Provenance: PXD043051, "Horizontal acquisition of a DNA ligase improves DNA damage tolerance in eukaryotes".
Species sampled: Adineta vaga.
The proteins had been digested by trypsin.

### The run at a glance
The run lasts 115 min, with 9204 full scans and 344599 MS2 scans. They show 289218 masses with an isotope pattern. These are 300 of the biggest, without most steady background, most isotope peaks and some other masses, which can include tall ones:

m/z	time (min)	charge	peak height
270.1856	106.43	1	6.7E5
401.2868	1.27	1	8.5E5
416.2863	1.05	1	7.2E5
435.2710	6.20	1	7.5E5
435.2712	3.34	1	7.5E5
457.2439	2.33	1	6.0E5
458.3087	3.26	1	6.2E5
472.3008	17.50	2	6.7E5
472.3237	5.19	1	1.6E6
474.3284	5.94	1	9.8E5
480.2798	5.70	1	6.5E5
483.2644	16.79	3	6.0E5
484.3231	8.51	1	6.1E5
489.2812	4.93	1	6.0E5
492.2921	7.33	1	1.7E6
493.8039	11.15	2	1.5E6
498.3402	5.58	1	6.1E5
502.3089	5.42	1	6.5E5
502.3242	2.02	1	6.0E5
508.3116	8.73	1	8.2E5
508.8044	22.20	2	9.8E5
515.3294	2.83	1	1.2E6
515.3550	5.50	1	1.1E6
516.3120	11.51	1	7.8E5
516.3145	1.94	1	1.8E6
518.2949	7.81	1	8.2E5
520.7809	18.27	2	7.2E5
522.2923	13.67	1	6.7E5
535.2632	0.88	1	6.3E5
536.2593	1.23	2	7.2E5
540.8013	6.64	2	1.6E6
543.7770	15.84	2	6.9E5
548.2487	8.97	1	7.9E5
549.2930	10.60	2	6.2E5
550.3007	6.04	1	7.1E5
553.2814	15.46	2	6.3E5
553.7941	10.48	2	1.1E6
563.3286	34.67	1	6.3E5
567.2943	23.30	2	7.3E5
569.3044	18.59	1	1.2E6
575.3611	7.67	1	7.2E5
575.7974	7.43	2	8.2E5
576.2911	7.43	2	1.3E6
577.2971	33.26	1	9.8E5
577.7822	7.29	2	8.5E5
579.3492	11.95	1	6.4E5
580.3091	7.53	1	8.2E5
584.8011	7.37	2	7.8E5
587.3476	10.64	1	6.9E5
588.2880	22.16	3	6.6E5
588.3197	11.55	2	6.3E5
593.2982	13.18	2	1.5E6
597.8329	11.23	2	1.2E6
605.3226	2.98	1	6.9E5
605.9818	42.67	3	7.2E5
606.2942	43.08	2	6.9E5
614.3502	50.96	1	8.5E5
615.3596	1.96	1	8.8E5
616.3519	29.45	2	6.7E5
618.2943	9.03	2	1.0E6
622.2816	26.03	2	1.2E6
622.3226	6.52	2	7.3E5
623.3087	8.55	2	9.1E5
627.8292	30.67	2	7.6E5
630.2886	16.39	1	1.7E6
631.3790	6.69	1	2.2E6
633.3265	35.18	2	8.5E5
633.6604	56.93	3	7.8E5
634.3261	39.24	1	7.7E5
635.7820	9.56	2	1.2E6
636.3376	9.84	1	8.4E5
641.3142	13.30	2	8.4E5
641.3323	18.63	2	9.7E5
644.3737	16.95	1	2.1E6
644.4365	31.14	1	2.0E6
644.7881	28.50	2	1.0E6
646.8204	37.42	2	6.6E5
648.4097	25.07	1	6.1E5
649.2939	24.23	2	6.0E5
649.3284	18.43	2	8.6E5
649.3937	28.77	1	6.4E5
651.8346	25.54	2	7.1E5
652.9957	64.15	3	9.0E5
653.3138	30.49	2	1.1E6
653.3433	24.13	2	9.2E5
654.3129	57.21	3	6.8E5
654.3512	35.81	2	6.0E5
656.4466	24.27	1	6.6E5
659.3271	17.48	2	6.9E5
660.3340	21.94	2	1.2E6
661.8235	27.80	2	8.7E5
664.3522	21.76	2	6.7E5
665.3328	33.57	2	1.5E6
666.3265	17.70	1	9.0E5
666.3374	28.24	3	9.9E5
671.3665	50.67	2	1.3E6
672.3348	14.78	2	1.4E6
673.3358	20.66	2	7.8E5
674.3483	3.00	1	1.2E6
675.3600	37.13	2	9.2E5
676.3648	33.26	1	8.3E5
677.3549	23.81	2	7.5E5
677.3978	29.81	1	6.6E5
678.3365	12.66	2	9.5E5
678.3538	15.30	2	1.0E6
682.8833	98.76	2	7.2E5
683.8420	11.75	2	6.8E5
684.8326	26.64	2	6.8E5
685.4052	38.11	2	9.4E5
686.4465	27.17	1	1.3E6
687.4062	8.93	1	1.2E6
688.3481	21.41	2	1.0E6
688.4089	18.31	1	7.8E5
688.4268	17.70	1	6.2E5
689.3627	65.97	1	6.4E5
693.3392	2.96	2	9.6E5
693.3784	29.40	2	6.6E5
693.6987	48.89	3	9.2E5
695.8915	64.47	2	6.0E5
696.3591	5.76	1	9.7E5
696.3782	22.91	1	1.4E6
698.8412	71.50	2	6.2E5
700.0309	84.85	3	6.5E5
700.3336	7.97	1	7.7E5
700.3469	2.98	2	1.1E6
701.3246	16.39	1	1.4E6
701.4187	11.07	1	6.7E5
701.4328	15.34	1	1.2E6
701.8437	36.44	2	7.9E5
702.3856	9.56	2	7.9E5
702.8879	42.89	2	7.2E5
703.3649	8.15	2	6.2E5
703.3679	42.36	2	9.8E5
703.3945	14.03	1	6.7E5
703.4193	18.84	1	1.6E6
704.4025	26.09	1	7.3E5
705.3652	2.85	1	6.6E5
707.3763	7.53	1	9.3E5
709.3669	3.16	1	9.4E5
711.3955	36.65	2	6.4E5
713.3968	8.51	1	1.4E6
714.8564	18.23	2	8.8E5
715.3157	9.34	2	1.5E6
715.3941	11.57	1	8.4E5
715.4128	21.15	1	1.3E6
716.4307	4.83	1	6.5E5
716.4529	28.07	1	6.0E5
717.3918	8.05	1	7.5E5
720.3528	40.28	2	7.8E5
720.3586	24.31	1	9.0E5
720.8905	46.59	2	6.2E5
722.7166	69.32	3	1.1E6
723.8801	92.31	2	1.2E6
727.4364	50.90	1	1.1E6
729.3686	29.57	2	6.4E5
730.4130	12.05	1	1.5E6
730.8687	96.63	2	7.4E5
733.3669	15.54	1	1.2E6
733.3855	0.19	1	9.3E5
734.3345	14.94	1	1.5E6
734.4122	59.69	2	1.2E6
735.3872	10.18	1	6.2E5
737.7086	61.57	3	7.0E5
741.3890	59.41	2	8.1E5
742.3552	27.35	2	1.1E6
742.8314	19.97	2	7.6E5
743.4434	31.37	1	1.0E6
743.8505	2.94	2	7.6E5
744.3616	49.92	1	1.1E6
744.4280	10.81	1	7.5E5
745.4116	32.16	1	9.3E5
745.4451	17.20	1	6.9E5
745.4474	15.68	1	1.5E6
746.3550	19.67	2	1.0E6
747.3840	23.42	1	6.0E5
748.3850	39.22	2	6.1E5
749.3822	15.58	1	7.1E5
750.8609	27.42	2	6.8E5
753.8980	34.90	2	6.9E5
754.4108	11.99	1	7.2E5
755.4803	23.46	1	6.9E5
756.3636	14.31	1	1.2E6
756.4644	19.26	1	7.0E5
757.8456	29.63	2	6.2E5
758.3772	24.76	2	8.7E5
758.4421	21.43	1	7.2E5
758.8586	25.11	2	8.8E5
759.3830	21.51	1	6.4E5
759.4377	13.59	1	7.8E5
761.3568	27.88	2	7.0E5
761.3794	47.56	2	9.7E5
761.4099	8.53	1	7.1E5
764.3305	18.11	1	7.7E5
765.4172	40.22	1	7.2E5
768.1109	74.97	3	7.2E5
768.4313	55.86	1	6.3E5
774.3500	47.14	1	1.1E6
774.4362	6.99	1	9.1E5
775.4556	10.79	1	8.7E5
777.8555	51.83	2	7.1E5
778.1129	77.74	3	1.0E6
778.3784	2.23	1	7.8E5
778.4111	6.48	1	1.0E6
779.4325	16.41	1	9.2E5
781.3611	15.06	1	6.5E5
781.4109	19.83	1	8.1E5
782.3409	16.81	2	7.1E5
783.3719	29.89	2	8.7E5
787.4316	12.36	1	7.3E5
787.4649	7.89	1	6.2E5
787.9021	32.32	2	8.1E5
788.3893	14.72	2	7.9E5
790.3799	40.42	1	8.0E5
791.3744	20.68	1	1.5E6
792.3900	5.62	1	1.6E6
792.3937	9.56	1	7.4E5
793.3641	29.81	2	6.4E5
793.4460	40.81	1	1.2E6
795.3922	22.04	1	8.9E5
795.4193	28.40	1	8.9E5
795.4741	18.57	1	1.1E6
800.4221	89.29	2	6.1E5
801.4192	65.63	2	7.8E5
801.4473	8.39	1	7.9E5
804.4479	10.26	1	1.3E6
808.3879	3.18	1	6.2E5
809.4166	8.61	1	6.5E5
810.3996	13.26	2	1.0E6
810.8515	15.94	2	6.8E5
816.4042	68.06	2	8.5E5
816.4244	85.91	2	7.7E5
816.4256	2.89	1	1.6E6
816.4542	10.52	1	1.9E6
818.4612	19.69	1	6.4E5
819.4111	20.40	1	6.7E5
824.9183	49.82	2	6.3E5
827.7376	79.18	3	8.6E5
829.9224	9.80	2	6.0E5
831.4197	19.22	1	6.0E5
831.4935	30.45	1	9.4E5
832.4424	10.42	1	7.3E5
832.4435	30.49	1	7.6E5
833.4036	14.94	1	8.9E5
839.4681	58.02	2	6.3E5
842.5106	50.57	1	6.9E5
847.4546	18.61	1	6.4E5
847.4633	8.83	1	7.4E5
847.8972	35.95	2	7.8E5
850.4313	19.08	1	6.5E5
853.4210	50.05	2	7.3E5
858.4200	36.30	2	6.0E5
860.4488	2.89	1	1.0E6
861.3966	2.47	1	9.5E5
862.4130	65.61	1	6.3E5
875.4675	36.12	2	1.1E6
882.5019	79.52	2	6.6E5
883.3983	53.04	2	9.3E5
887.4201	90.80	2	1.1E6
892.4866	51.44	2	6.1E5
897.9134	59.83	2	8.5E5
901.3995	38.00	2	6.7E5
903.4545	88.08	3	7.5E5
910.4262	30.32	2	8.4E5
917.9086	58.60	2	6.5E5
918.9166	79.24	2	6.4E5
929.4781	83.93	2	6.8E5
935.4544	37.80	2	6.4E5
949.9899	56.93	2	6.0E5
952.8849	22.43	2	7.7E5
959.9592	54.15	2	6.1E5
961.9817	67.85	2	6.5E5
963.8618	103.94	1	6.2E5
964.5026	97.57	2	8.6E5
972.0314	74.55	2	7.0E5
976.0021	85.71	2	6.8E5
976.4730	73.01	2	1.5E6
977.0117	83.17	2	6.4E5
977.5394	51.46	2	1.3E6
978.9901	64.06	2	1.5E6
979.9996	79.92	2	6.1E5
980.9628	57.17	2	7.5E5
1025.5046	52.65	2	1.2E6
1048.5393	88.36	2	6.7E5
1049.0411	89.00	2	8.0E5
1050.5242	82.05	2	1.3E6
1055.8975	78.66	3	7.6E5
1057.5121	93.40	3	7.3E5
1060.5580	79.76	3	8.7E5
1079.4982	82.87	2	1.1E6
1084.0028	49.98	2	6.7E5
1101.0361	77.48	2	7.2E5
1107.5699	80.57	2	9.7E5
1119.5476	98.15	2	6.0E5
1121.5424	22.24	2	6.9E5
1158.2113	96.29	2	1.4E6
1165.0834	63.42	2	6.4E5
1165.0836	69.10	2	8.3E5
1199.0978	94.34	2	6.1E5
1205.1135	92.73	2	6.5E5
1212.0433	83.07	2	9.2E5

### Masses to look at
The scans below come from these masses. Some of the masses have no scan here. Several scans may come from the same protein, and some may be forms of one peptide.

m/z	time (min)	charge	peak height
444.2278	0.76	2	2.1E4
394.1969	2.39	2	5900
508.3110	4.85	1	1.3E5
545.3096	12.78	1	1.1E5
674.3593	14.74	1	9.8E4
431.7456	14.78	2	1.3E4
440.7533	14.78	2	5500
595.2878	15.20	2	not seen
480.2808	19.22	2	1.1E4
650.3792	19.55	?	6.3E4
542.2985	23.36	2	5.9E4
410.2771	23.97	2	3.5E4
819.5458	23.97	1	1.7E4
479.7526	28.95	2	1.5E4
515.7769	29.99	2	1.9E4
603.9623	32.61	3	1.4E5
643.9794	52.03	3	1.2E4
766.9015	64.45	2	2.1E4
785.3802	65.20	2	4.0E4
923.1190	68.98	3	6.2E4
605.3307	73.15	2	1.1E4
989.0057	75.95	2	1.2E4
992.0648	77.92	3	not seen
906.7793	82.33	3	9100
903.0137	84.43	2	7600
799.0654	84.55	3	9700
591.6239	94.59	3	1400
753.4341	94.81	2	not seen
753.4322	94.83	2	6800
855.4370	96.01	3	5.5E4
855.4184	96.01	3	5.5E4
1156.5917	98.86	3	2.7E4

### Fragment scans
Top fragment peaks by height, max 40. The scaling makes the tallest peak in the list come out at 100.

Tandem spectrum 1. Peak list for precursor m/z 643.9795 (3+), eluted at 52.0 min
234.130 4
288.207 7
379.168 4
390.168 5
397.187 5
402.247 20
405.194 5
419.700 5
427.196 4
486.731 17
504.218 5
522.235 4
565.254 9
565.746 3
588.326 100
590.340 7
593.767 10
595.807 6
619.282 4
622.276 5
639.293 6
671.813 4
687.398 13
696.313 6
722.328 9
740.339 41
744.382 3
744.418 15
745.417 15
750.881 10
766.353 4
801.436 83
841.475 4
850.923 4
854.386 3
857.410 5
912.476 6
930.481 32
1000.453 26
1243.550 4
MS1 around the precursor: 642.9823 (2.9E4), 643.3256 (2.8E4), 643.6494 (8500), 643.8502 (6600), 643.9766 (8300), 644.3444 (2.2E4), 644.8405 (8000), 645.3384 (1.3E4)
ID: FAGPHETPYEGGVWNIR
Reliability: confident, 99%
Annotation:
- 288.207: y2
- 390.168: int(PYE)
- 402.247: y3
- 565.254: b10++
- 588.326: y4
- 593.767: b11++
- 595.807: y10++
- 622.276: b12++
- 639.293: b6
- 671.813: b13++
- 687.398: y5
- 722.328: b7-H2O
- 740.339: b7
- 744.418: y6
- 801.436: y7
- 912.476: y8-H2O
- 930.481: y8
- 1000.453: b9
- 1243.550: b12

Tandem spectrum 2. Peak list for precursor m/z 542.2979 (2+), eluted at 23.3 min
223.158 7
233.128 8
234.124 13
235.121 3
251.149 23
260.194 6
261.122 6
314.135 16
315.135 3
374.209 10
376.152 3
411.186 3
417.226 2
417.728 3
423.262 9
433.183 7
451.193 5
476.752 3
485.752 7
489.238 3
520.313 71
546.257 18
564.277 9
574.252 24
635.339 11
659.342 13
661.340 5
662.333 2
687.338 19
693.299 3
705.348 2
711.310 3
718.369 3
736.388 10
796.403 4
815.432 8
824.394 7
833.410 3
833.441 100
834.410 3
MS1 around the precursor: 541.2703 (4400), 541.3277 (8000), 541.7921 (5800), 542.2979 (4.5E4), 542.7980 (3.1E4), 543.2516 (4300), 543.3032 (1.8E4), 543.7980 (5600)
ID: LHPTDPYLK
Reliability: confident, 99%
Annotation:
- 223.158: a2
- 233.128: int(PY-CO)
- 251.149: b2
- 260.194: y2
- 261.122: int(PY)
- 314.135: int(PTD)
- 374.209: int(PYL)
- 376.152: int(DPY)
- 411.186: int(PTDP)
- 417.226: y7++
- 417.728: y7++ iso1
- 423.262: y3
- 451.193: int(HPTD)
- 476.752: y8-H2O++
- 485.752: y8++
- 489.238: int(DPYL)
- 520.313: y4
- 564.277: b5
- 574.252: int(PTDPY)
- 635.339: y5
- 687.338: int(PTDPYL)
- 718.369: y6-H2O
- 736.388: y6
- 796.403: a7
- 815.432: y7-H2O
- 824.394: b7
- 833.441: y7

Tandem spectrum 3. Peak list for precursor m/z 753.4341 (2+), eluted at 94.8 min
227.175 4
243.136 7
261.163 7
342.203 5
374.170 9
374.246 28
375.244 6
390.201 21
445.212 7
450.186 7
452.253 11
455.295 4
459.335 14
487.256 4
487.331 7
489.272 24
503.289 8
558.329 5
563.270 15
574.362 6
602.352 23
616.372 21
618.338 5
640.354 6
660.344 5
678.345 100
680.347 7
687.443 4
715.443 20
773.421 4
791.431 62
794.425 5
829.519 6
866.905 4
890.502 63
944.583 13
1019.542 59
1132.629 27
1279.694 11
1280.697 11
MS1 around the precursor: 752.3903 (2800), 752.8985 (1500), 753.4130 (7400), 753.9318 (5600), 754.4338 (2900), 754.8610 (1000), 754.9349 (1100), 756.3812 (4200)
ID: ILFLEVLPEFASK
Reliability: confident, 99%
Annotation:
- 227.175: b2
- 243.136: int(LE)
- 261.163: int(LF)
- 342.203: int(LEV)
- 374.170: int(PEF)
- 374.246: b3
- 390.201: int(FLE)
- 445.212: int(PEFA)
- 452.253: y4
- 459.335: a4
- 487.256: int(LPEF)
- 487.331: b4
- 489.272: int(FLEV)
- 503.289: int(LFLE)
- 616.372: b5
- 640.354: y11++
- 660.344: y6-H2O
- 678.345: y6
- 687.443: a6
- 715.443: b6
- 773.421: y7-H2O
- 791.431: y7
- 890.502: y8
- 1019.542: y9
- 1132.629: y10
- 1279.694: y11
- 1280.697: y11 iso1

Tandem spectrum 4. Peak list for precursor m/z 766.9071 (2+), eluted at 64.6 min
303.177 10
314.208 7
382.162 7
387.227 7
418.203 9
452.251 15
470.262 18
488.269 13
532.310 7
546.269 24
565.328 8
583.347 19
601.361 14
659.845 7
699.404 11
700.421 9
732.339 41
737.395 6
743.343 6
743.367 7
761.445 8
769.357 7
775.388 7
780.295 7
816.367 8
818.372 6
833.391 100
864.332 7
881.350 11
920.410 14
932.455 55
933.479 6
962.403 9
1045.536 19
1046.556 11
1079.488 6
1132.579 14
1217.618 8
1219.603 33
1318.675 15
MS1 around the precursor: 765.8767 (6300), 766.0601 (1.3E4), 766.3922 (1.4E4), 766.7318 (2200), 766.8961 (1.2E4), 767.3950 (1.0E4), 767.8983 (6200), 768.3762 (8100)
ID: TIVSSLVTWQDQR
Reliability: confident, 99%
Annotation:
- 303.177: y2
- 314.208: b3
- 418.203: y3
- 470.262: b5-H2O
- 488.269: b5
- 546.269: y4
- 583.347: b6-H2O
- 601.361: b6
- 659.845: y11++
- 700.421: b7
- 732.339: y5
- 816.367: y6-NH3
- 833.391: y6
- 932.455: y7
- 1045.536: y8
- 1132.579: y9
- 1219.603: y10
- 1318.675: y11

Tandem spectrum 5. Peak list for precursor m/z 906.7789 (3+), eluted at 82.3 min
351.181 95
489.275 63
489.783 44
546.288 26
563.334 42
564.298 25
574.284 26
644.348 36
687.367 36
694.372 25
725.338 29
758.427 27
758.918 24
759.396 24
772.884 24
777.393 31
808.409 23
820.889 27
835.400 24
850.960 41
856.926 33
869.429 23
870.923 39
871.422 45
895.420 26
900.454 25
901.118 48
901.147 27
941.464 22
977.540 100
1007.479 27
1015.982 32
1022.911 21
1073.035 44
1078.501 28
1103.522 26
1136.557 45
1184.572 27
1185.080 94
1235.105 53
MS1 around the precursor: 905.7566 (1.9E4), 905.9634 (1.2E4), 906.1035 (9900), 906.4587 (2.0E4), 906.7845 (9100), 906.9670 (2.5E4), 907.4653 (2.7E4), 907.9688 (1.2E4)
ID: NHVVIMGIDLWEHAYYPVYENR
Reliability: tentative, 40%
Annotation:
- 351.181: b3
- 563.334: b5
- 694.372: b6
- 772.884: b13++
- 777.393: y6
- 808.409: b14++
- 1078.501: y17++
- 1103.522: y8
- 1184.572: y19++

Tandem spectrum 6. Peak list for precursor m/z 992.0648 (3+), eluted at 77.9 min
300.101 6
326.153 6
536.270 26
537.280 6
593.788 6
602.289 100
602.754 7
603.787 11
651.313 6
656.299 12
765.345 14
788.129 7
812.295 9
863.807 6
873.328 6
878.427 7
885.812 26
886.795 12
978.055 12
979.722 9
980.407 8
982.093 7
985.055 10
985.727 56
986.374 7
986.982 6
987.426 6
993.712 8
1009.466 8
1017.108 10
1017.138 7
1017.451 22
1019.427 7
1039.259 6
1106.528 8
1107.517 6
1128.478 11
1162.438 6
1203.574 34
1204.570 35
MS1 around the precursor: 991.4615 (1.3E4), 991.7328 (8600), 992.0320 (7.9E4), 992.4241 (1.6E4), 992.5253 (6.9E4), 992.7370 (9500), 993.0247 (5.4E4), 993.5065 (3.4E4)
ID: no confident match

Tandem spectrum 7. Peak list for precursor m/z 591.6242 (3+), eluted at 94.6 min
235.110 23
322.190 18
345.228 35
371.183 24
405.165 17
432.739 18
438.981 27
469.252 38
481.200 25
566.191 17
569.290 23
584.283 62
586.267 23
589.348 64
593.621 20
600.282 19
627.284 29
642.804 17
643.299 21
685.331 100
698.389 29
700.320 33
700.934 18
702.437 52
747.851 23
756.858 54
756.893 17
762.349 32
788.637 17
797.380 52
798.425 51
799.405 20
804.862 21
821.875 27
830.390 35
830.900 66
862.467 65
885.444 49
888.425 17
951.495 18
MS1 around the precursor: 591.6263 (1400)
ID: LFLDHDFSLTDFFR
Reliability: confident, 99%
Annotation:
- 235.110: int(FS)
- 322.190: y2
- 371.183: b6++
- 469.252: y3
- 584.283: y4
- 642.804: y10++
- 685.331: y5
- 700.320: y11++
- 747.851: y12-H2O++
- 756.858: y12++
- 798.425: y6
- 821.875: y13-NH3++
- 830.390: y13++
- 830.900: y13++ iso1
- 885.444: y7
- 888.425: b7

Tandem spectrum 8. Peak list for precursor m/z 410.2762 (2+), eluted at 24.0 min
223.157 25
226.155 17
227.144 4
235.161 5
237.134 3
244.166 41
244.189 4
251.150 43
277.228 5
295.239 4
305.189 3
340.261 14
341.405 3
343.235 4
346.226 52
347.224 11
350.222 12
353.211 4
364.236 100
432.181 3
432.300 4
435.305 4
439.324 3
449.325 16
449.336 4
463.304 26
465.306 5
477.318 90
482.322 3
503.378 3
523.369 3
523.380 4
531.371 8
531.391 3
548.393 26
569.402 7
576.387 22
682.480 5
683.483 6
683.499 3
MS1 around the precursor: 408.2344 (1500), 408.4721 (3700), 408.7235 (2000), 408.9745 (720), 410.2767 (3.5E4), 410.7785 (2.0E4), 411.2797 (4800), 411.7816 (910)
ID: HLLVIPK
Reliability: confident, 98%
Annotation:
- 223.157: a2
- 226.155: y2-H2O
- 244.166: y2
- 251.150: b2
- 346.226: b3-H2O
- 364.236: b3
- 435.305: a4
- 463.304: b4
- 548.393: a5
- 569.402: y5
- 576.387: b5
- 682.480: y6

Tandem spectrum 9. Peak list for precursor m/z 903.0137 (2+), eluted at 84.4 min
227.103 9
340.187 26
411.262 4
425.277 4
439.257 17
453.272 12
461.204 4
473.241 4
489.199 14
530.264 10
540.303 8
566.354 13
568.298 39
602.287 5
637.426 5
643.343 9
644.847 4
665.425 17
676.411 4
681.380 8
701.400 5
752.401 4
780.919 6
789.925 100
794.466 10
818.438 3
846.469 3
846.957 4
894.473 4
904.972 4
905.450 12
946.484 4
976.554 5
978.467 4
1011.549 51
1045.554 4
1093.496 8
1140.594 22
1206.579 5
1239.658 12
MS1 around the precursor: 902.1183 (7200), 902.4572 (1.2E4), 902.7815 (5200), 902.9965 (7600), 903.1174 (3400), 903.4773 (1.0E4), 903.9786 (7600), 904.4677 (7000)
ID: LLPEIVEPGTIIGYYK
Reliability: confident, 99%
Annotation:
- 227.103: int(PE)
- 340.187: int(LPE)
- 425.277: a4
- 439.257: int(PEIV)
- 453.272: b4
- 473.241: y3
- 530.264: y4
- 566.354: b5
- 568.298: int(PEIVE)
- 637.426: a6
- 643.343: y5
- 665.425: b6
- 780.919: y14-H2O++
- 789.925: y14++
- 794.466: b7
- 846.469: y15++
- 1011.549: y9
- 1140.594: y10
- 1239.658: y11

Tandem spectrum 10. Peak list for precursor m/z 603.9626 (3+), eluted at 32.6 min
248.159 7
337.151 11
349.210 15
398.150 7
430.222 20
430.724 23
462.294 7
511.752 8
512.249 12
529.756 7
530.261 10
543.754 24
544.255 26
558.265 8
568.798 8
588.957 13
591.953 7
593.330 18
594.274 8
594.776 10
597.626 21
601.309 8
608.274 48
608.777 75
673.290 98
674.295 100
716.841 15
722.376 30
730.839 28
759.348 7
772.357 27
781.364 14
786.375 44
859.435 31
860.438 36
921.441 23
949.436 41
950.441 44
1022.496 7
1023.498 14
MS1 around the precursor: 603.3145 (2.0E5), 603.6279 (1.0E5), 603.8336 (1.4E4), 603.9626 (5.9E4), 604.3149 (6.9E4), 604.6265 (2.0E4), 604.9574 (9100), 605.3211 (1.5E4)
ID: no peptide assigned
Some peaks fit a peptide that may have been co-isolated: TREGNDLYHEMITTK (3+, m/z 603.29): y2 248.159, y3 349.210, y4 462.294, b5 558.265, y5 593.330, b6 673.290, y6 722.376, b7 786.375, y7 859.435, b8 949.436, y8 1022.496

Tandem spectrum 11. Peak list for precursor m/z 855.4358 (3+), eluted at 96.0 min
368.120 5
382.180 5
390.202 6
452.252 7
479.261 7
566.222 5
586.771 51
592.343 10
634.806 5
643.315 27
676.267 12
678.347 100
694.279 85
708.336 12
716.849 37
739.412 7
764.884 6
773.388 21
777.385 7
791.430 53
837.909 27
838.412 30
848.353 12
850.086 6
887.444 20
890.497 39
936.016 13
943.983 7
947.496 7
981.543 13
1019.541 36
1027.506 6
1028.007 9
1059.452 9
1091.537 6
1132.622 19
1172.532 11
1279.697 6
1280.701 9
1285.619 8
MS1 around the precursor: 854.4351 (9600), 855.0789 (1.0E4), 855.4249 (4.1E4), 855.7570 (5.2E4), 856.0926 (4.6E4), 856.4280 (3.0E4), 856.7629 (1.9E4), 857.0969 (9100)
Compared with scan 3, this peptide measures about 1058.43 Da heavier. Shared peaks include scan 3's y4, y6, y7, y8, y9, y10 and y11. Shifted by that mass: scan 3's b2 to 1285.619 (b12 here).
ID: HDDPTQPGPNILFLEVLPEFASK
Reliability: confident, 99%
Annotation:
- 368.120: b3
- 390.202: int(FLE)
- 452.252: y4
- 479.261: int(PGPNI)
- 566.222: b5
- 586.771: b11++
- 592.343: int(PGPNIL)
- 634.806: b12-NH3++
- 643.315: b12++
- 676.267: b6-H2O
- 678.347: y6
- 694.279: b6
- 708.336: b13-NH3++
- 716.849: b13++
- 764.884: b14-NH3++
- 773.388: b14++
- 791.430: y7
- 837.909: b15++
- 838.412: b15++ iso1
- 848.353: b8
- 887.444: b16++
- 890.497: y8
- 936.016: y17++
- 943.983: b17++
- 1019.541: y9
- 1059.452: b10
- 1132.622: y10
- 1172.532: b11
- 1279.697: y11
- 1280.701: y11 iso1
- 1285.619: b12

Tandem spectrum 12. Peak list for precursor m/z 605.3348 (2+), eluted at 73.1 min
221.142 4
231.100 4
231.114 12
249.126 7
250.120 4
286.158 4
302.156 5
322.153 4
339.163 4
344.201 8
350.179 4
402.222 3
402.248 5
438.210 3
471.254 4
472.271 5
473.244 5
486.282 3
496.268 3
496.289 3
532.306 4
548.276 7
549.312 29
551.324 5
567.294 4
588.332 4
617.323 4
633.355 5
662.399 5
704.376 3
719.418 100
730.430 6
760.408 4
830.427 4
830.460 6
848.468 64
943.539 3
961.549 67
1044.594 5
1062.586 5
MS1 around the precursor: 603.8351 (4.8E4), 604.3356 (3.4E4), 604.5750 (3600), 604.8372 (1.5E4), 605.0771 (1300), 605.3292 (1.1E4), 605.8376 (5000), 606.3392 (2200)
ID: FTLEGIFVQR
Reliability: confident, 99%
Annotation:
- 231.114: b2-H2O
- 249.126: b2
- 344.201: b3-H2O
- 402.248: y3
- 472.271: y8-H2O++
- 473.244: b4-H2O
- 548.276: b5
- 549.312: y4
- 662.399: y5
- 719.418: y6
- 830.460: y7-H2O
- 848.468: y7
- 943.539: y8-H2O
- 961.549: y8
- 1044.594: y9-H2O
- 1062.586: y9

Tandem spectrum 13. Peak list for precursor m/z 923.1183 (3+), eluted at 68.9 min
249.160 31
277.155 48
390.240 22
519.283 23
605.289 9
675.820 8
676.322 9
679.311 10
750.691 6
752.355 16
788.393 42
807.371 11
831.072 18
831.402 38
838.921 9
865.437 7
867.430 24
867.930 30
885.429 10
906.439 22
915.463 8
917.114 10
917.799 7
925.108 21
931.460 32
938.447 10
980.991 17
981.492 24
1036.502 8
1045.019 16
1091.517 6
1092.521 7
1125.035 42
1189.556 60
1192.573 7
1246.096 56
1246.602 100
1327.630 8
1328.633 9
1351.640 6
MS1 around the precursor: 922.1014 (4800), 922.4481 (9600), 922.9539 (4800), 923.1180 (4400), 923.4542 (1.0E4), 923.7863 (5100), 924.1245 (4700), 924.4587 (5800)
ID: not identified

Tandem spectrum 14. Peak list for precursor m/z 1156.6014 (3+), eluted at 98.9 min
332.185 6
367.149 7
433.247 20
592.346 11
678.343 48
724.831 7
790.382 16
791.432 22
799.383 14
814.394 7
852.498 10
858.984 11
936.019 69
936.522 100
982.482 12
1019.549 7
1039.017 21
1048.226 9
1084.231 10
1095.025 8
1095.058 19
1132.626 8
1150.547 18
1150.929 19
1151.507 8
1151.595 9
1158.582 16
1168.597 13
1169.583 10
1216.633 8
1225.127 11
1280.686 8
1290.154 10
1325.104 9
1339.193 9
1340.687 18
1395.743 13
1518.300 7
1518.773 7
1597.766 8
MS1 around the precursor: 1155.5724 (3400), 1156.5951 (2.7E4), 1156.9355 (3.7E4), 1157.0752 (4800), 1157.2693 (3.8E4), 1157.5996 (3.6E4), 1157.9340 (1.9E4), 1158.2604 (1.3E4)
Compared with scan 11, the neutral mass is about 903.50 Da heavier. The peaks in common include scan 11's y6, y7, y9, y10 and y17++. Moved by the same mass, divided by the ion's charge: scan 11's b6 to 1597.766 (b14 here), b12++ to 1095.058 (b20++ here), b13++ to 1168.597 (b21++ here), b14++ to 1225.127 (b22++ here), b16++ to 1339.193 (b24++ here).
ID: FALTPLFNHDDPTQPGPNILFLEVLPEFASK
Reliability: fairly confident, 90%
Annotation:
- 433.247: b4
- 592.346: int(PGPNIL)
- 678.343: y6
- 790.382: b14-H2O++
- 791.432: y7
- 799.383: b14++
- 858.984: y15++
- 936.019: y17++
- 936.522: y17++ iso1
- 1019.549: y9
- 1095.058: b20++
- 1132.626: y10
- 1150.929: parent-NH3+++
- 1168.597: b21++
- 1216.633: b22-NH3++
- 1225.127: b22++
- 1339.193: b24++
- 1395.743: b25++
- 1518.300: y27++
- 1597.766: b14

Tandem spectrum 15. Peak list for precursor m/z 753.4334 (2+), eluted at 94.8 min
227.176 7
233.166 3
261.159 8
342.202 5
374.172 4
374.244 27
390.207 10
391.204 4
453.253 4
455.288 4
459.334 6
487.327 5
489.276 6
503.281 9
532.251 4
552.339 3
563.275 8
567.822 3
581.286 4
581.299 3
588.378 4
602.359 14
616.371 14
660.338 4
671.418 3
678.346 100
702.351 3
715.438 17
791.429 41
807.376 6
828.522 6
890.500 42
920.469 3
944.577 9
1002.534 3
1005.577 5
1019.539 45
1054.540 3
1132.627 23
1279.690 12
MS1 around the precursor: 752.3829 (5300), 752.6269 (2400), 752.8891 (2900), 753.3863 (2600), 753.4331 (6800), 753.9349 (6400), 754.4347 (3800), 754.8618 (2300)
Same precursor as scan 3 and at about the same time. Recurring here: scan 3's b5, b6, y6, y7, y8, y9, y10 and y11.
ID: ILFLEVLPEFASK
Reliability: confident, 99%
Annotation:
- 227.176: b2
- 233.166: int(LF-CO)
- 261.159: int(LF)
- 342.202: int(LEV)
- 374.172: int(PEF)
- 374.244: b3
- 455.288: int(LEVL)
- 459.334: a4
- 487.327: b4
- 581.299: y5
- 588.378: a5
- 616.371: b5
- 660.338: y6-H2O
- 678.346: y6
- 715.438: b6
- 791.429: y7
- 828.522: b7
- 890.500: y8
- 1019.539: y9
- 1132.627: y10
- 1279.690: y11

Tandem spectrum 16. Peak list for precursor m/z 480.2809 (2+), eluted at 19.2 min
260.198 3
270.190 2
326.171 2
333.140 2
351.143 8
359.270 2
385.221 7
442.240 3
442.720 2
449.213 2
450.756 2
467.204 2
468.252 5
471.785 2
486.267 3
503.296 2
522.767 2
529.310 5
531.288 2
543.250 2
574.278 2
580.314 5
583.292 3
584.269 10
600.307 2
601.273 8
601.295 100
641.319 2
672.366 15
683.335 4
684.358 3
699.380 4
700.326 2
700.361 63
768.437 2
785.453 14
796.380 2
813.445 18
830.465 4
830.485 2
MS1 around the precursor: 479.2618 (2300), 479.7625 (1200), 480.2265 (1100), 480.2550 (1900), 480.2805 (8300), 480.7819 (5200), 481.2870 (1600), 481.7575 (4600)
ID: RIDTDVIK
Reliability: confident, 99%
Annotation:
- 260.198: y2
- 270.190: b2
- 359.270: y3
- 385.221: b3
- 468.252: b4-H2O
- 486.267: b4
- 583.292: b5-H2O
- 584.269: b5-NH3
- 601.295: b5
- 672.366: y6-H2O
- 683.335: b6-NH3
- 700.361: b6
- 785.453: y7-H2O
- 813.445: b7

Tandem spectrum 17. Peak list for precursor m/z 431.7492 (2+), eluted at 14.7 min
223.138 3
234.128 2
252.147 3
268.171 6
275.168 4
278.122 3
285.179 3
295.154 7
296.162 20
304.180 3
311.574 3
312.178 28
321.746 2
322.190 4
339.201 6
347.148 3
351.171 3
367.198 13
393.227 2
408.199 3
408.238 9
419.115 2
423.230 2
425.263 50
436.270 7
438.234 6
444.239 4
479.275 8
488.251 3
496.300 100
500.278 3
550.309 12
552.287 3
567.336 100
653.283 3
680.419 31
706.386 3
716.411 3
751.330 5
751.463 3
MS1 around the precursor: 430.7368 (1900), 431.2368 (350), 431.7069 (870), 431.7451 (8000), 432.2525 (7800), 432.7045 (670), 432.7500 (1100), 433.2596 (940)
ID: [Glu->pyro-Glu]-EALAALHR
Reliability: fairly confident, 90%
Annotation:
- 295.154: y2-NH3
- 296.162: b3
- 312.178: y2
- 322.190: int(ALH)
- 339.201: a4
- 367.198: b4
- 393.227: int(AALH)
- 408.238: y3-NH3
- 423.230: parent-NH3++
- 425.263: y3
- 438.234: b5
- 479.275: y4-NH3
- 496.300: y4
- 550.309: y5-NH3
- 567.336: y5
- 680.419: y6
- 751.463: y7

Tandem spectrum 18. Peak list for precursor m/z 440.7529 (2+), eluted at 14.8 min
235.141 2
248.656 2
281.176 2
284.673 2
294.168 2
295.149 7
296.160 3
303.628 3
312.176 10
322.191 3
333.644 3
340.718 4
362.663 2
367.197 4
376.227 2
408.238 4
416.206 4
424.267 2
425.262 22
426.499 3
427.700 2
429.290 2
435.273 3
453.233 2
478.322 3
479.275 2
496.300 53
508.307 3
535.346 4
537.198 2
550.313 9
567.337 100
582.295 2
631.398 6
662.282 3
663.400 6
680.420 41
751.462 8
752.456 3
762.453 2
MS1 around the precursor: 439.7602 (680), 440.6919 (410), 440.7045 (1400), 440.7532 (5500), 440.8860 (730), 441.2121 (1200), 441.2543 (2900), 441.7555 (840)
Relative to scan 17, this peptide measures about 18.01 Da heavier. Shared peaks include scan 17's y2, y3, y4, y5, y6 and y7.
ID: EALAALHR
Reliability: confident, 99%
Annotation:
- 248.656: y4++
- 294.168: y2-H2O
- 295.149: y2-NH3
- 296.160: b3-H2O
- 312.176: y2
- 340.718: y6++
- 367.197: b4-H2O
- 376.227: y7++
- 408.238: y3-NH3
- 425.262: y3
- 479.275: y4-NH3
- 496.300: y4
- 550.313: y5-NH3
- 567.337: y5
- 663.400: y6-NH3
- 680.420: y6
- 751.462: y7

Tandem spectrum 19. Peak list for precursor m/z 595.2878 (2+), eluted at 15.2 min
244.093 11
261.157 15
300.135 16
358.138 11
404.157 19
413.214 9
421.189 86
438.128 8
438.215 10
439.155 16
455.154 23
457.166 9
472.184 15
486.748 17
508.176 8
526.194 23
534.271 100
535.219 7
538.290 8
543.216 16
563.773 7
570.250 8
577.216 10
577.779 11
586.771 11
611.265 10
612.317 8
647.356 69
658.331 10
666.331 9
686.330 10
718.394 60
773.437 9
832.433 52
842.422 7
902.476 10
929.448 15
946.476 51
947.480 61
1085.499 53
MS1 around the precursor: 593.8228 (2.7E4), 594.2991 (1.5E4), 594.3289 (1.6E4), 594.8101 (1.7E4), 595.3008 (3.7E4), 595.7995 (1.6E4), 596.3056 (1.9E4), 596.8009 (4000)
ID: NENNALLC[Carbamidomethyl]NK
Reliability: confident, 99%
Annotation:
- 244.093: b2
- 261.157: y2
- 358.138: b3
- 404.157: y3-NH3
- 413.214: int(NNAL)
- 421.189: y3
- 455.154: b4-NH3
- 472.184: b4
- 526.194: b5-NH3
- 534.271: y4
- 543.216: b5
- 586.771: parent-NH3++
- 647.356: y5
- 718.394: y6
- 832.433: y7
- 929.448: y8-NH3
- 946.476: y8
- 947.480: y8 iso1

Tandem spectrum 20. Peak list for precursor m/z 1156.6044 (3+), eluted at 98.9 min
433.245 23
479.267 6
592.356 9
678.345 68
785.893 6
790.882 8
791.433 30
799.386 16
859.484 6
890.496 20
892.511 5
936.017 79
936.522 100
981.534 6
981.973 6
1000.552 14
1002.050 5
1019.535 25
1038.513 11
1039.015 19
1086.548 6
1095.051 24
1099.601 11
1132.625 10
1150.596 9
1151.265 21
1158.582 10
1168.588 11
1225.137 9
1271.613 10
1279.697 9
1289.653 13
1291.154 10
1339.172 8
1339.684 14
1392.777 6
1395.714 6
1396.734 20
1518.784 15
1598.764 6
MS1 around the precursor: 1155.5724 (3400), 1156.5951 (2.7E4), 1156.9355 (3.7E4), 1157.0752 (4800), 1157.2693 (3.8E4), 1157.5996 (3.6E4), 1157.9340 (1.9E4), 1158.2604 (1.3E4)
The same precursor as scan 14 and at about the same time. Recurring here: scan 14's b22++, b24++, b25++, y6, y7, y9, y10 and y17++.
ID: FALTPLFNHDDPTQPGPNILFLEVLPEFASK
Reliability: fairly confident, 90%
Annotation:
- 433.245: b4
- 678.345: y6
- 790.882: b14-NH3++
- 791.433: y7
- 799.386: b14++
- 890.496: y8
- 936.017: y17++
- 936.522: y17++ iso1
- 981.973: b18++
- 1019.535: y9
- 1038.513: b19++
- 1039.015: b19++ iso1
- 1086.548: b20-NH3++
- 1095.051: b20++
- 1132.625: y10
- 1150.596: parent-H2O+++
- 1168.588: b21++
- 1225.137: b22++
- 1271.613: b11
- 1279.697: y11
- 1289.653: b23++
- 1339.172: b24++
- 1339.684: y24++
- 1392.777: y12
- 1395.714: b25++

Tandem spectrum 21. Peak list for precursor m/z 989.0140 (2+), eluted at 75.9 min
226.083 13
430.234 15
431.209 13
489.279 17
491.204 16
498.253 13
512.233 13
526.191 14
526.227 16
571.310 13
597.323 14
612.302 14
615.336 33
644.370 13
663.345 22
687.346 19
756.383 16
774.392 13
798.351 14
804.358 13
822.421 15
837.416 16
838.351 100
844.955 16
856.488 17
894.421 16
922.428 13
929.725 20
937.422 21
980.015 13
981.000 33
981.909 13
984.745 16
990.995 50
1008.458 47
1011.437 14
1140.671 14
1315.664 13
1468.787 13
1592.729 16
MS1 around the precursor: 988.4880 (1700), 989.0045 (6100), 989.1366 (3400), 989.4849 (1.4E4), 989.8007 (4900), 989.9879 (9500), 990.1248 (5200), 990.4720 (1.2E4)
ID: LTALTDIQIAVPEGC[Carbamidomethyl]YGR
Reliability: fairly confident, 90%
Annotation:
- 597.323: b6-H2O
- 615.336: b6
- 837.416: y15-H2O++
- 838.351: y7
- 937.422: y8
- 980.015: parent-H2O++
- 1008.458: y9

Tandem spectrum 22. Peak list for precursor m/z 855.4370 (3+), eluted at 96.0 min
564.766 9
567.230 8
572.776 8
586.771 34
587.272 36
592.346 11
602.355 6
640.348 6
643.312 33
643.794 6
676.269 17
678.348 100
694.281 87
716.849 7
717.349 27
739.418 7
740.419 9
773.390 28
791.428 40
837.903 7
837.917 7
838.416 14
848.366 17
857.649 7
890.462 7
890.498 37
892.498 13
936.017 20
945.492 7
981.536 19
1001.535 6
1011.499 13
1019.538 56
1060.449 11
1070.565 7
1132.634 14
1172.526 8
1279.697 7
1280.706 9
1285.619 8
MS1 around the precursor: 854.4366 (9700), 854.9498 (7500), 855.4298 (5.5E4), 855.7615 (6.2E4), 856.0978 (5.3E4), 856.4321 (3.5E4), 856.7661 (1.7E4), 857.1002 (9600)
Same precursor as scan 11 and at about the same time. Shared peaks include that scan's b15++, y6, y7, y8, y9, y10, y11 and y17++.
ID: HDDPTQPGPNILFLEVLPEFASK
Reliability: fairly confident, 90%
Annotation:
- 586.771: b11++
- 587.272: b11++ iso1
- 592.346: int(PGPNIL)
- 640.348: y11++
- 643.312: b12++
- 676.269: b6-H2O
- 678.348: y6
- 694.281: b6
- 716.849: b13++
- 773.390: b14++
- 791.428: y7
- 837.903: b15++
- 848.366: b8
- 890.498: y8
- 936.017: y17++
- 1001.535: y9-H2O
- 1019.538: y9
- 1132.634: y10
- 1172.526: b11
- 1279.697: y11
- 1280.706: y11 iso1
- 1285.619: b12

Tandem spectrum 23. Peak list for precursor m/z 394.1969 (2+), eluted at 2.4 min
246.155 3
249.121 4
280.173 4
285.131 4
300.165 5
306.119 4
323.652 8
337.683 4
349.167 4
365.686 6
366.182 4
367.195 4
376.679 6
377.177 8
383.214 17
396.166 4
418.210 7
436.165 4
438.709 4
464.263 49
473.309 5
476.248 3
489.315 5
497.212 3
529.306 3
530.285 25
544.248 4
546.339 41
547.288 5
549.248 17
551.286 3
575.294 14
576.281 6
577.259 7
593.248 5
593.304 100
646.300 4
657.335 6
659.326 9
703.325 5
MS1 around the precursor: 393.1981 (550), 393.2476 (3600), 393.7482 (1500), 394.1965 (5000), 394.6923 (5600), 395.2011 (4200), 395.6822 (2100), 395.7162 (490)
ID: none found

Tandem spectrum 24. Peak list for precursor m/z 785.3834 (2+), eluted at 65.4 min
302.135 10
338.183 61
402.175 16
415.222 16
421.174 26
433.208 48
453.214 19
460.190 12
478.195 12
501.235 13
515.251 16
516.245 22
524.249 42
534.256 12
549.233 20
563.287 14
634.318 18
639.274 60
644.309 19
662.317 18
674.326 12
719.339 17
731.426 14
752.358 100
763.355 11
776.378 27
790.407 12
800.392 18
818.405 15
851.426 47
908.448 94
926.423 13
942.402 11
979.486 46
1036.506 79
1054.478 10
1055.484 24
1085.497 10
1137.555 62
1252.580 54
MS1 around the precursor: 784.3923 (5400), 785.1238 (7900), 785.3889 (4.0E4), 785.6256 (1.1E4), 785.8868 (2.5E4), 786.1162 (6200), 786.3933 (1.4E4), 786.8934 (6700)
ID: FGIDTGAGVIDADYR
Reliability: confident, 99%
Annotation:
- 338.183: y2
- 433.208: b4
- 453.214: y3
- 516.245: b5-H2O
- 524.249: y4
- 534.256: b5
- 634.318: a7
- 639.274: y5
- 644.309: b7-H2O
- 662.317: b7
- 674.326: y13-H2O++
- 719.339: b8
- 752.358: y6
- 776.378: parent-H2O++
- 790.407: a9
- 800.392: b9-H2O
- 818.405: b9
- 851.426: y7
- 908.448: y8
- 979.486: y9
- 1036.506: y10
- 1137.555: y11
- 1252.580: y12

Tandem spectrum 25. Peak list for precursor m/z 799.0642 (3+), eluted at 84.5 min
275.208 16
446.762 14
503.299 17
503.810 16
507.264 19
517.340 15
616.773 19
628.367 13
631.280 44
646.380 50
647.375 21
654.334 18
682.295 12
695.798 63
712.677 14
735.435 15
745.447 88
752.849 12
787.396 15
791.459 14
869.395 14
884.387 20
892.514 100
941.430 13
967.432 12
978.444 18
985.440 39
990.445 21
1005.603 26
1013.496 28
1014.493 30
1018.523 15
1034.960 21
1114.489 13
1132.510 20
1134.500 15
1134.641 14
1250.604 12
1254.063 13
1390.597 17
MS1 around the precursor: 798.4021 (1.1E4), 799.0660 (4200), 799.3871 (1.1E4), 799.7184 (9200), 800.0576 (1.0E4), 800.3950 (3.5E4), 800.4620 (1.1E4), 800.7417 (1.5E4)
ID: [Gln->pyro-Glu]-QIFNSTTNENEEFSLPLTVTK
Reliability: tentative, 45%
Annotation:
- 503.299: y9++
- 1005.603: y9
- 1114.489: b10-H2O
- 1132.510: b10
- 1134.641: y10
- 1390.597: b12

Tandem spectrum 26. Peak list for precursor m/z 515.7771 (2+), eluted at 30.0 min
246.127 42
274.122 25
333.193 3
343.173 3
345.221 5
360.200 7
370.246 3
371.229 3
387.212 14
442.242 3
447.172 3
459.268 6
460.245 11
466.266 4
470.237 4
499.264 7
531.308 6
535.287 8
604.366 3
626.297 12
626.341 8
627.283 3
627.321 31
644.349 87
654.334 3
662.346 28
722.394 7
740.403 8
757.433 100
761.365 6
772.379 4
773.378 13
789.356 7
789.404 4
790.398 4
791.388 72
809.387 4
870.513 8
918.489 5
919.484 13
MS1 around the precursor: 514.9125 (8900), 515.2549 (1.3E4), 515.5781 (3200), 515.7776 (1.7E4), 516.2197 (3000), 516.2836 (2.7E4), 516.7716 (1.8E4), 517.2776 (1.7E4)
ID: C[Carbamidomethyl]LLQGVANR
Reliability: confident, 99%
Annotation:
- 246.127: a2
- 274.122: b2
- 343.173: y3-NH3
- 360.200: y3
- 442.242: y4-NH3
- 459.268: y4
- 499.264: y5-NH3
- 627.321: y6-NH3
- 644.349: y6
- 654.334: b6-NH3
- 740.403: y7-NH3
- 757.433: y7
- 870.513: y8

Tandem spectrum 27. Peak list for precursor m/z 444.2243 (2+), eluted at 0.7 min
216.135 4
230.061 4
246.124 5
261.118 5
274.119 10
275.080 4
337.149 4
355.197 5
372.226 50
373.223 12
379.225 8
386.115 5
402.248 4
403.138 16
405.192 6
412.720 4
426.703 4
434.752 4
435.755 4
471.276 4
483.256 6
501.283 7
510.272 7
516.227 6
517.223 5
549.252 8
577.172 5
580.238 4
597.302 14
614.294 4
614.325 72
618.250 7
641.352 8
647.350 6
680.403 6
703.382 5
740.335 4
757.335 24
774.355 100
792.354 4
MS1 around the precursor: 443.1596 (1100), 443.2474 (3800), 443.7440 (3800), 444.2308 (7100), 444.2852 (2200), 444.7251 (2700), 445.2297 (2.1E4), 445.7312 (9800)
ID: IC[Carbamidomethyl]NQPQK
Reliability: tentative, 45%
Annotation:
- 246.124: a2
- 274.119: b2
- 275.080: int(C[Carbamidomethyl]N)
- 355.197: y3-NH3
- 372.226: y3
- 403.138: int(C[Carbamidomethyl]NQ)
- 483.256: y4-NH3
- 516.227: b4
- 597.302: y5-NH3
- 614.325: y5
- 757.335: y6-NH3
- 774.355: y6

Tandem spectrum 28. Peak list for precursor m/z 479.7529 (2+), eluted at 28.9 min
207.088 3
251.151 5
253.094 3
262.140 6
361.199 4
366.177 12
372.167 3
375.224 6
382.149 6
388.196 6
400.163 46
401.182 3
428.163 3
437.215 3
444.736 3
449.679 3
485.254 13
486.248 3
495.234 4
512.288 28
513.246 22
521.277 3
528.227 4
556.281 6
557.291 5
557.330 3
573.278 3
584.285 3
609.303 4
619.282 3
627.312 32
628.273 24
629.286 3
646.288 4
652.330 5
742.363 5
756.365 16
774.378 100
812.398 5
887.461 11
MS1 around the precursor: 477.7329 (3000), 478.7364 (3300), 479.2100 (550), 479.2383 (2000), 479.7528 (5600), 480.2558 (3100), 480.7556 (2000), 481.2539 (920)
ID: AIFDHIDK
Reliability: confident, 99%
Annotation:
- 251.151: int(HI)
- 253.094: int(DH)
- 262.140: y2
- 366.177: int(DHI)
- 375.224: y3
- 400.163: int(FDH)
- 512.288: y4
- 513.246: int(IFDH)
- 584.285: b5
- 609.303: y5-H2O
- 627.312: y5
- 756.365: y6-H2O
- 774.378: y6
- 812.398: b7
- 887.461: y7

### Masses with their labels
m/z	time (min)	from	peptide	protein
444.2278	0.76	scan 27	IC[Carbamidomethyl]NQPQK (only a guess)	Uncharacterized protein (A0A813MDI7), if the peptide is right
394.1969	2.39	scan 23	not assigned	-
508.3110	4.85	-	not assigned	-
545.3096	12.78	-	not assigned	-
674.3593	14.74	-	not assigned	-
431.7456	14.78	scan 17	[Glu->pyro-Glu]-EALAALHR	SCD domain-containing protein (A0A815EZ91)
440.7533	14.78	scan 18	EALAALHR	SCD domain-containing protein (A0A815EZ91)
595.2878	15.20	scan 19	NENNALLC[Carbamidomethyl]NK	Uncharacterized protein (A0A815I321)
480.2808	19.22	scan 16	RIDTDVIK	Ubiquitin-conjugating enzyme E2 H (A0A814XXS7)
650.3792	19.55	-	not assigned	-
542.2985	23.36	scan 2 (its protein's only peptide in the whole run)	LHPTDPYLK	Glutathione S-transferase omega (A0A815QVB5) (rests on one peptide)
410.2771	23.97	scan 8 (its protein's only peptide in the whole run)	HLLVIPK	RNA-directed DNA polymerase (A0A816CM10) (rests on one peptide)
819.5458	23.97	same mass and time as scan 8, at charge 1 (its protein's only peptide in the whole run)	HLLVIPK	RNA-directed DNA polymerase (A0A816CM10) (rests on one peptide)
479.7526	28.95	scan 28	AIFDHIDK	SCD domain-containing protein (A0A815EZ91)
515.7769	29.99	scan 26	C[Carbamidomethyl]LLQGVANR	Uncharacterized protein (A0A815I321)
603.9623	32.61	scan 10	not assigned	-
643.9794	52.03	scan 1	FAGPHETPYEGGVWNIR	Ubiquitin-conjugating enzyme E2 H (A0A814XXS7)
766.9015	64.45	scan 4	TIVSSLVTWQDQR	G-protein coupled receptors family 1 profile domain-containing protein (A0A814A6F4)
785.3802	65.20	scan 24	FGIDTGAGVIDADYR	Deoxyuridine 5'-triphosphate nucleotidohydrolase (A0A814ZCL4)
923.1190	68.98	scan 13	not assigned	-
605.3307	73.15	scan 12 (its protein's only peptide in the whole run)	FTLEGIFVQR	Uncharacterized protein (A0A816BAJ5) (rests on one peptide)
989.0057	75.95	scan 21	LTALTDIQIAVPEGC[Carbamidomethyl]YGR	Deoxyuridine 5'-triphosphate nucleotidohydrolase (A0A814ZCL4)
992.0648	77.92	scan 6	not assigned	-
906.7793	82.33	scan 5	NHVVIMGIDLWEHAYYPVYENR (only a guess)	-
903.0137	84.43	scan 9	LLPEIVEPGTIIGYYK	G-protein coupled receptors family 1 profile domain-containing protein (A0A814A6F4)
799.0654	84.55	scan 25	[Gln->pyro-Glu]-QIFNSTTNENEEFSLPLTVTK (only a guess)	Uncharacterized protein (A0A813MDI7), if the peptide is right
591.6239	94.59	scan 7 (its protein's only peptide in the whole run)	LFLDHDFSLTDFFR	RING-type domain-containing protein (A0A813PBL5) (rests on one peptide)
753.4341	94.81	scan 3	ILFLEVLPEFASK	SCD domain-containing protein (A0A815EZ91)
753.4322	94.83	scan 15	ILFLEVLPEFASK	SCD domain-containing protein (A0A815EZ91)
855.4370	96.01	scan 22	HDDPTQPGPNILFLEVLPEFASK	SCD domain-containing protein (A0A815EZ91)
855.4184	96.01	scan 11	HDDPTQPGPNILFLEVLPEFASK	SCD domain-containing protein (A0A815EZ91)
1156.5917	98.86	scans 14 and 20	FALTPLFNHDDPTQPGPNILFLEVLPEFASK	SCD domain-containing protein (A0A815EZ91)

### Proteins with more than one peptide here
- Scans 1 and 16: 2 peptides of Ubiquitin-conjugating enzyme E2 H (EDS130_LOCUS26452, A0A814XXS7, Adineta ricciae). These scans cover residues 10-17 and 38-54 of its 204 residues.
- Scans 3, 11, 14, 15, 17, 18, 20, 22 and 28: 5 peptides of SCD domain-containing protein (EDS130_LOCUS31513, A0A815EZ91, Adineta ricciae). These scans cover residues 980-987, 992-1022 and 1030-1037 of its 1093 residues.
- Scans 4 and 9: 2 peptides of G-protein coupled receptors family 1 profile domain-containing protein (EDS130_LOCUS32762, A0A814A6F4, Adineta ricciae). These scans cover residues 375-387 and 475-490 of its 714 residues.
- Scans 19 and 26: 2 peptides of Uncharacterized protein (XAT740_LOCUS32074, A0A815I321, Adineta ricciae). These scans cover residues 102-111 and 126-134 of its 204 residues.
- Scans 21 and 24: 2 peptides of Deoxyuridine 5'-triphosphate nucleotidohydrolase (EDS130_LOCUS23435, A0A814ZCL4, Adineta ricciae). These scans cover residues 46-63 and 74-88 of its 157 residues.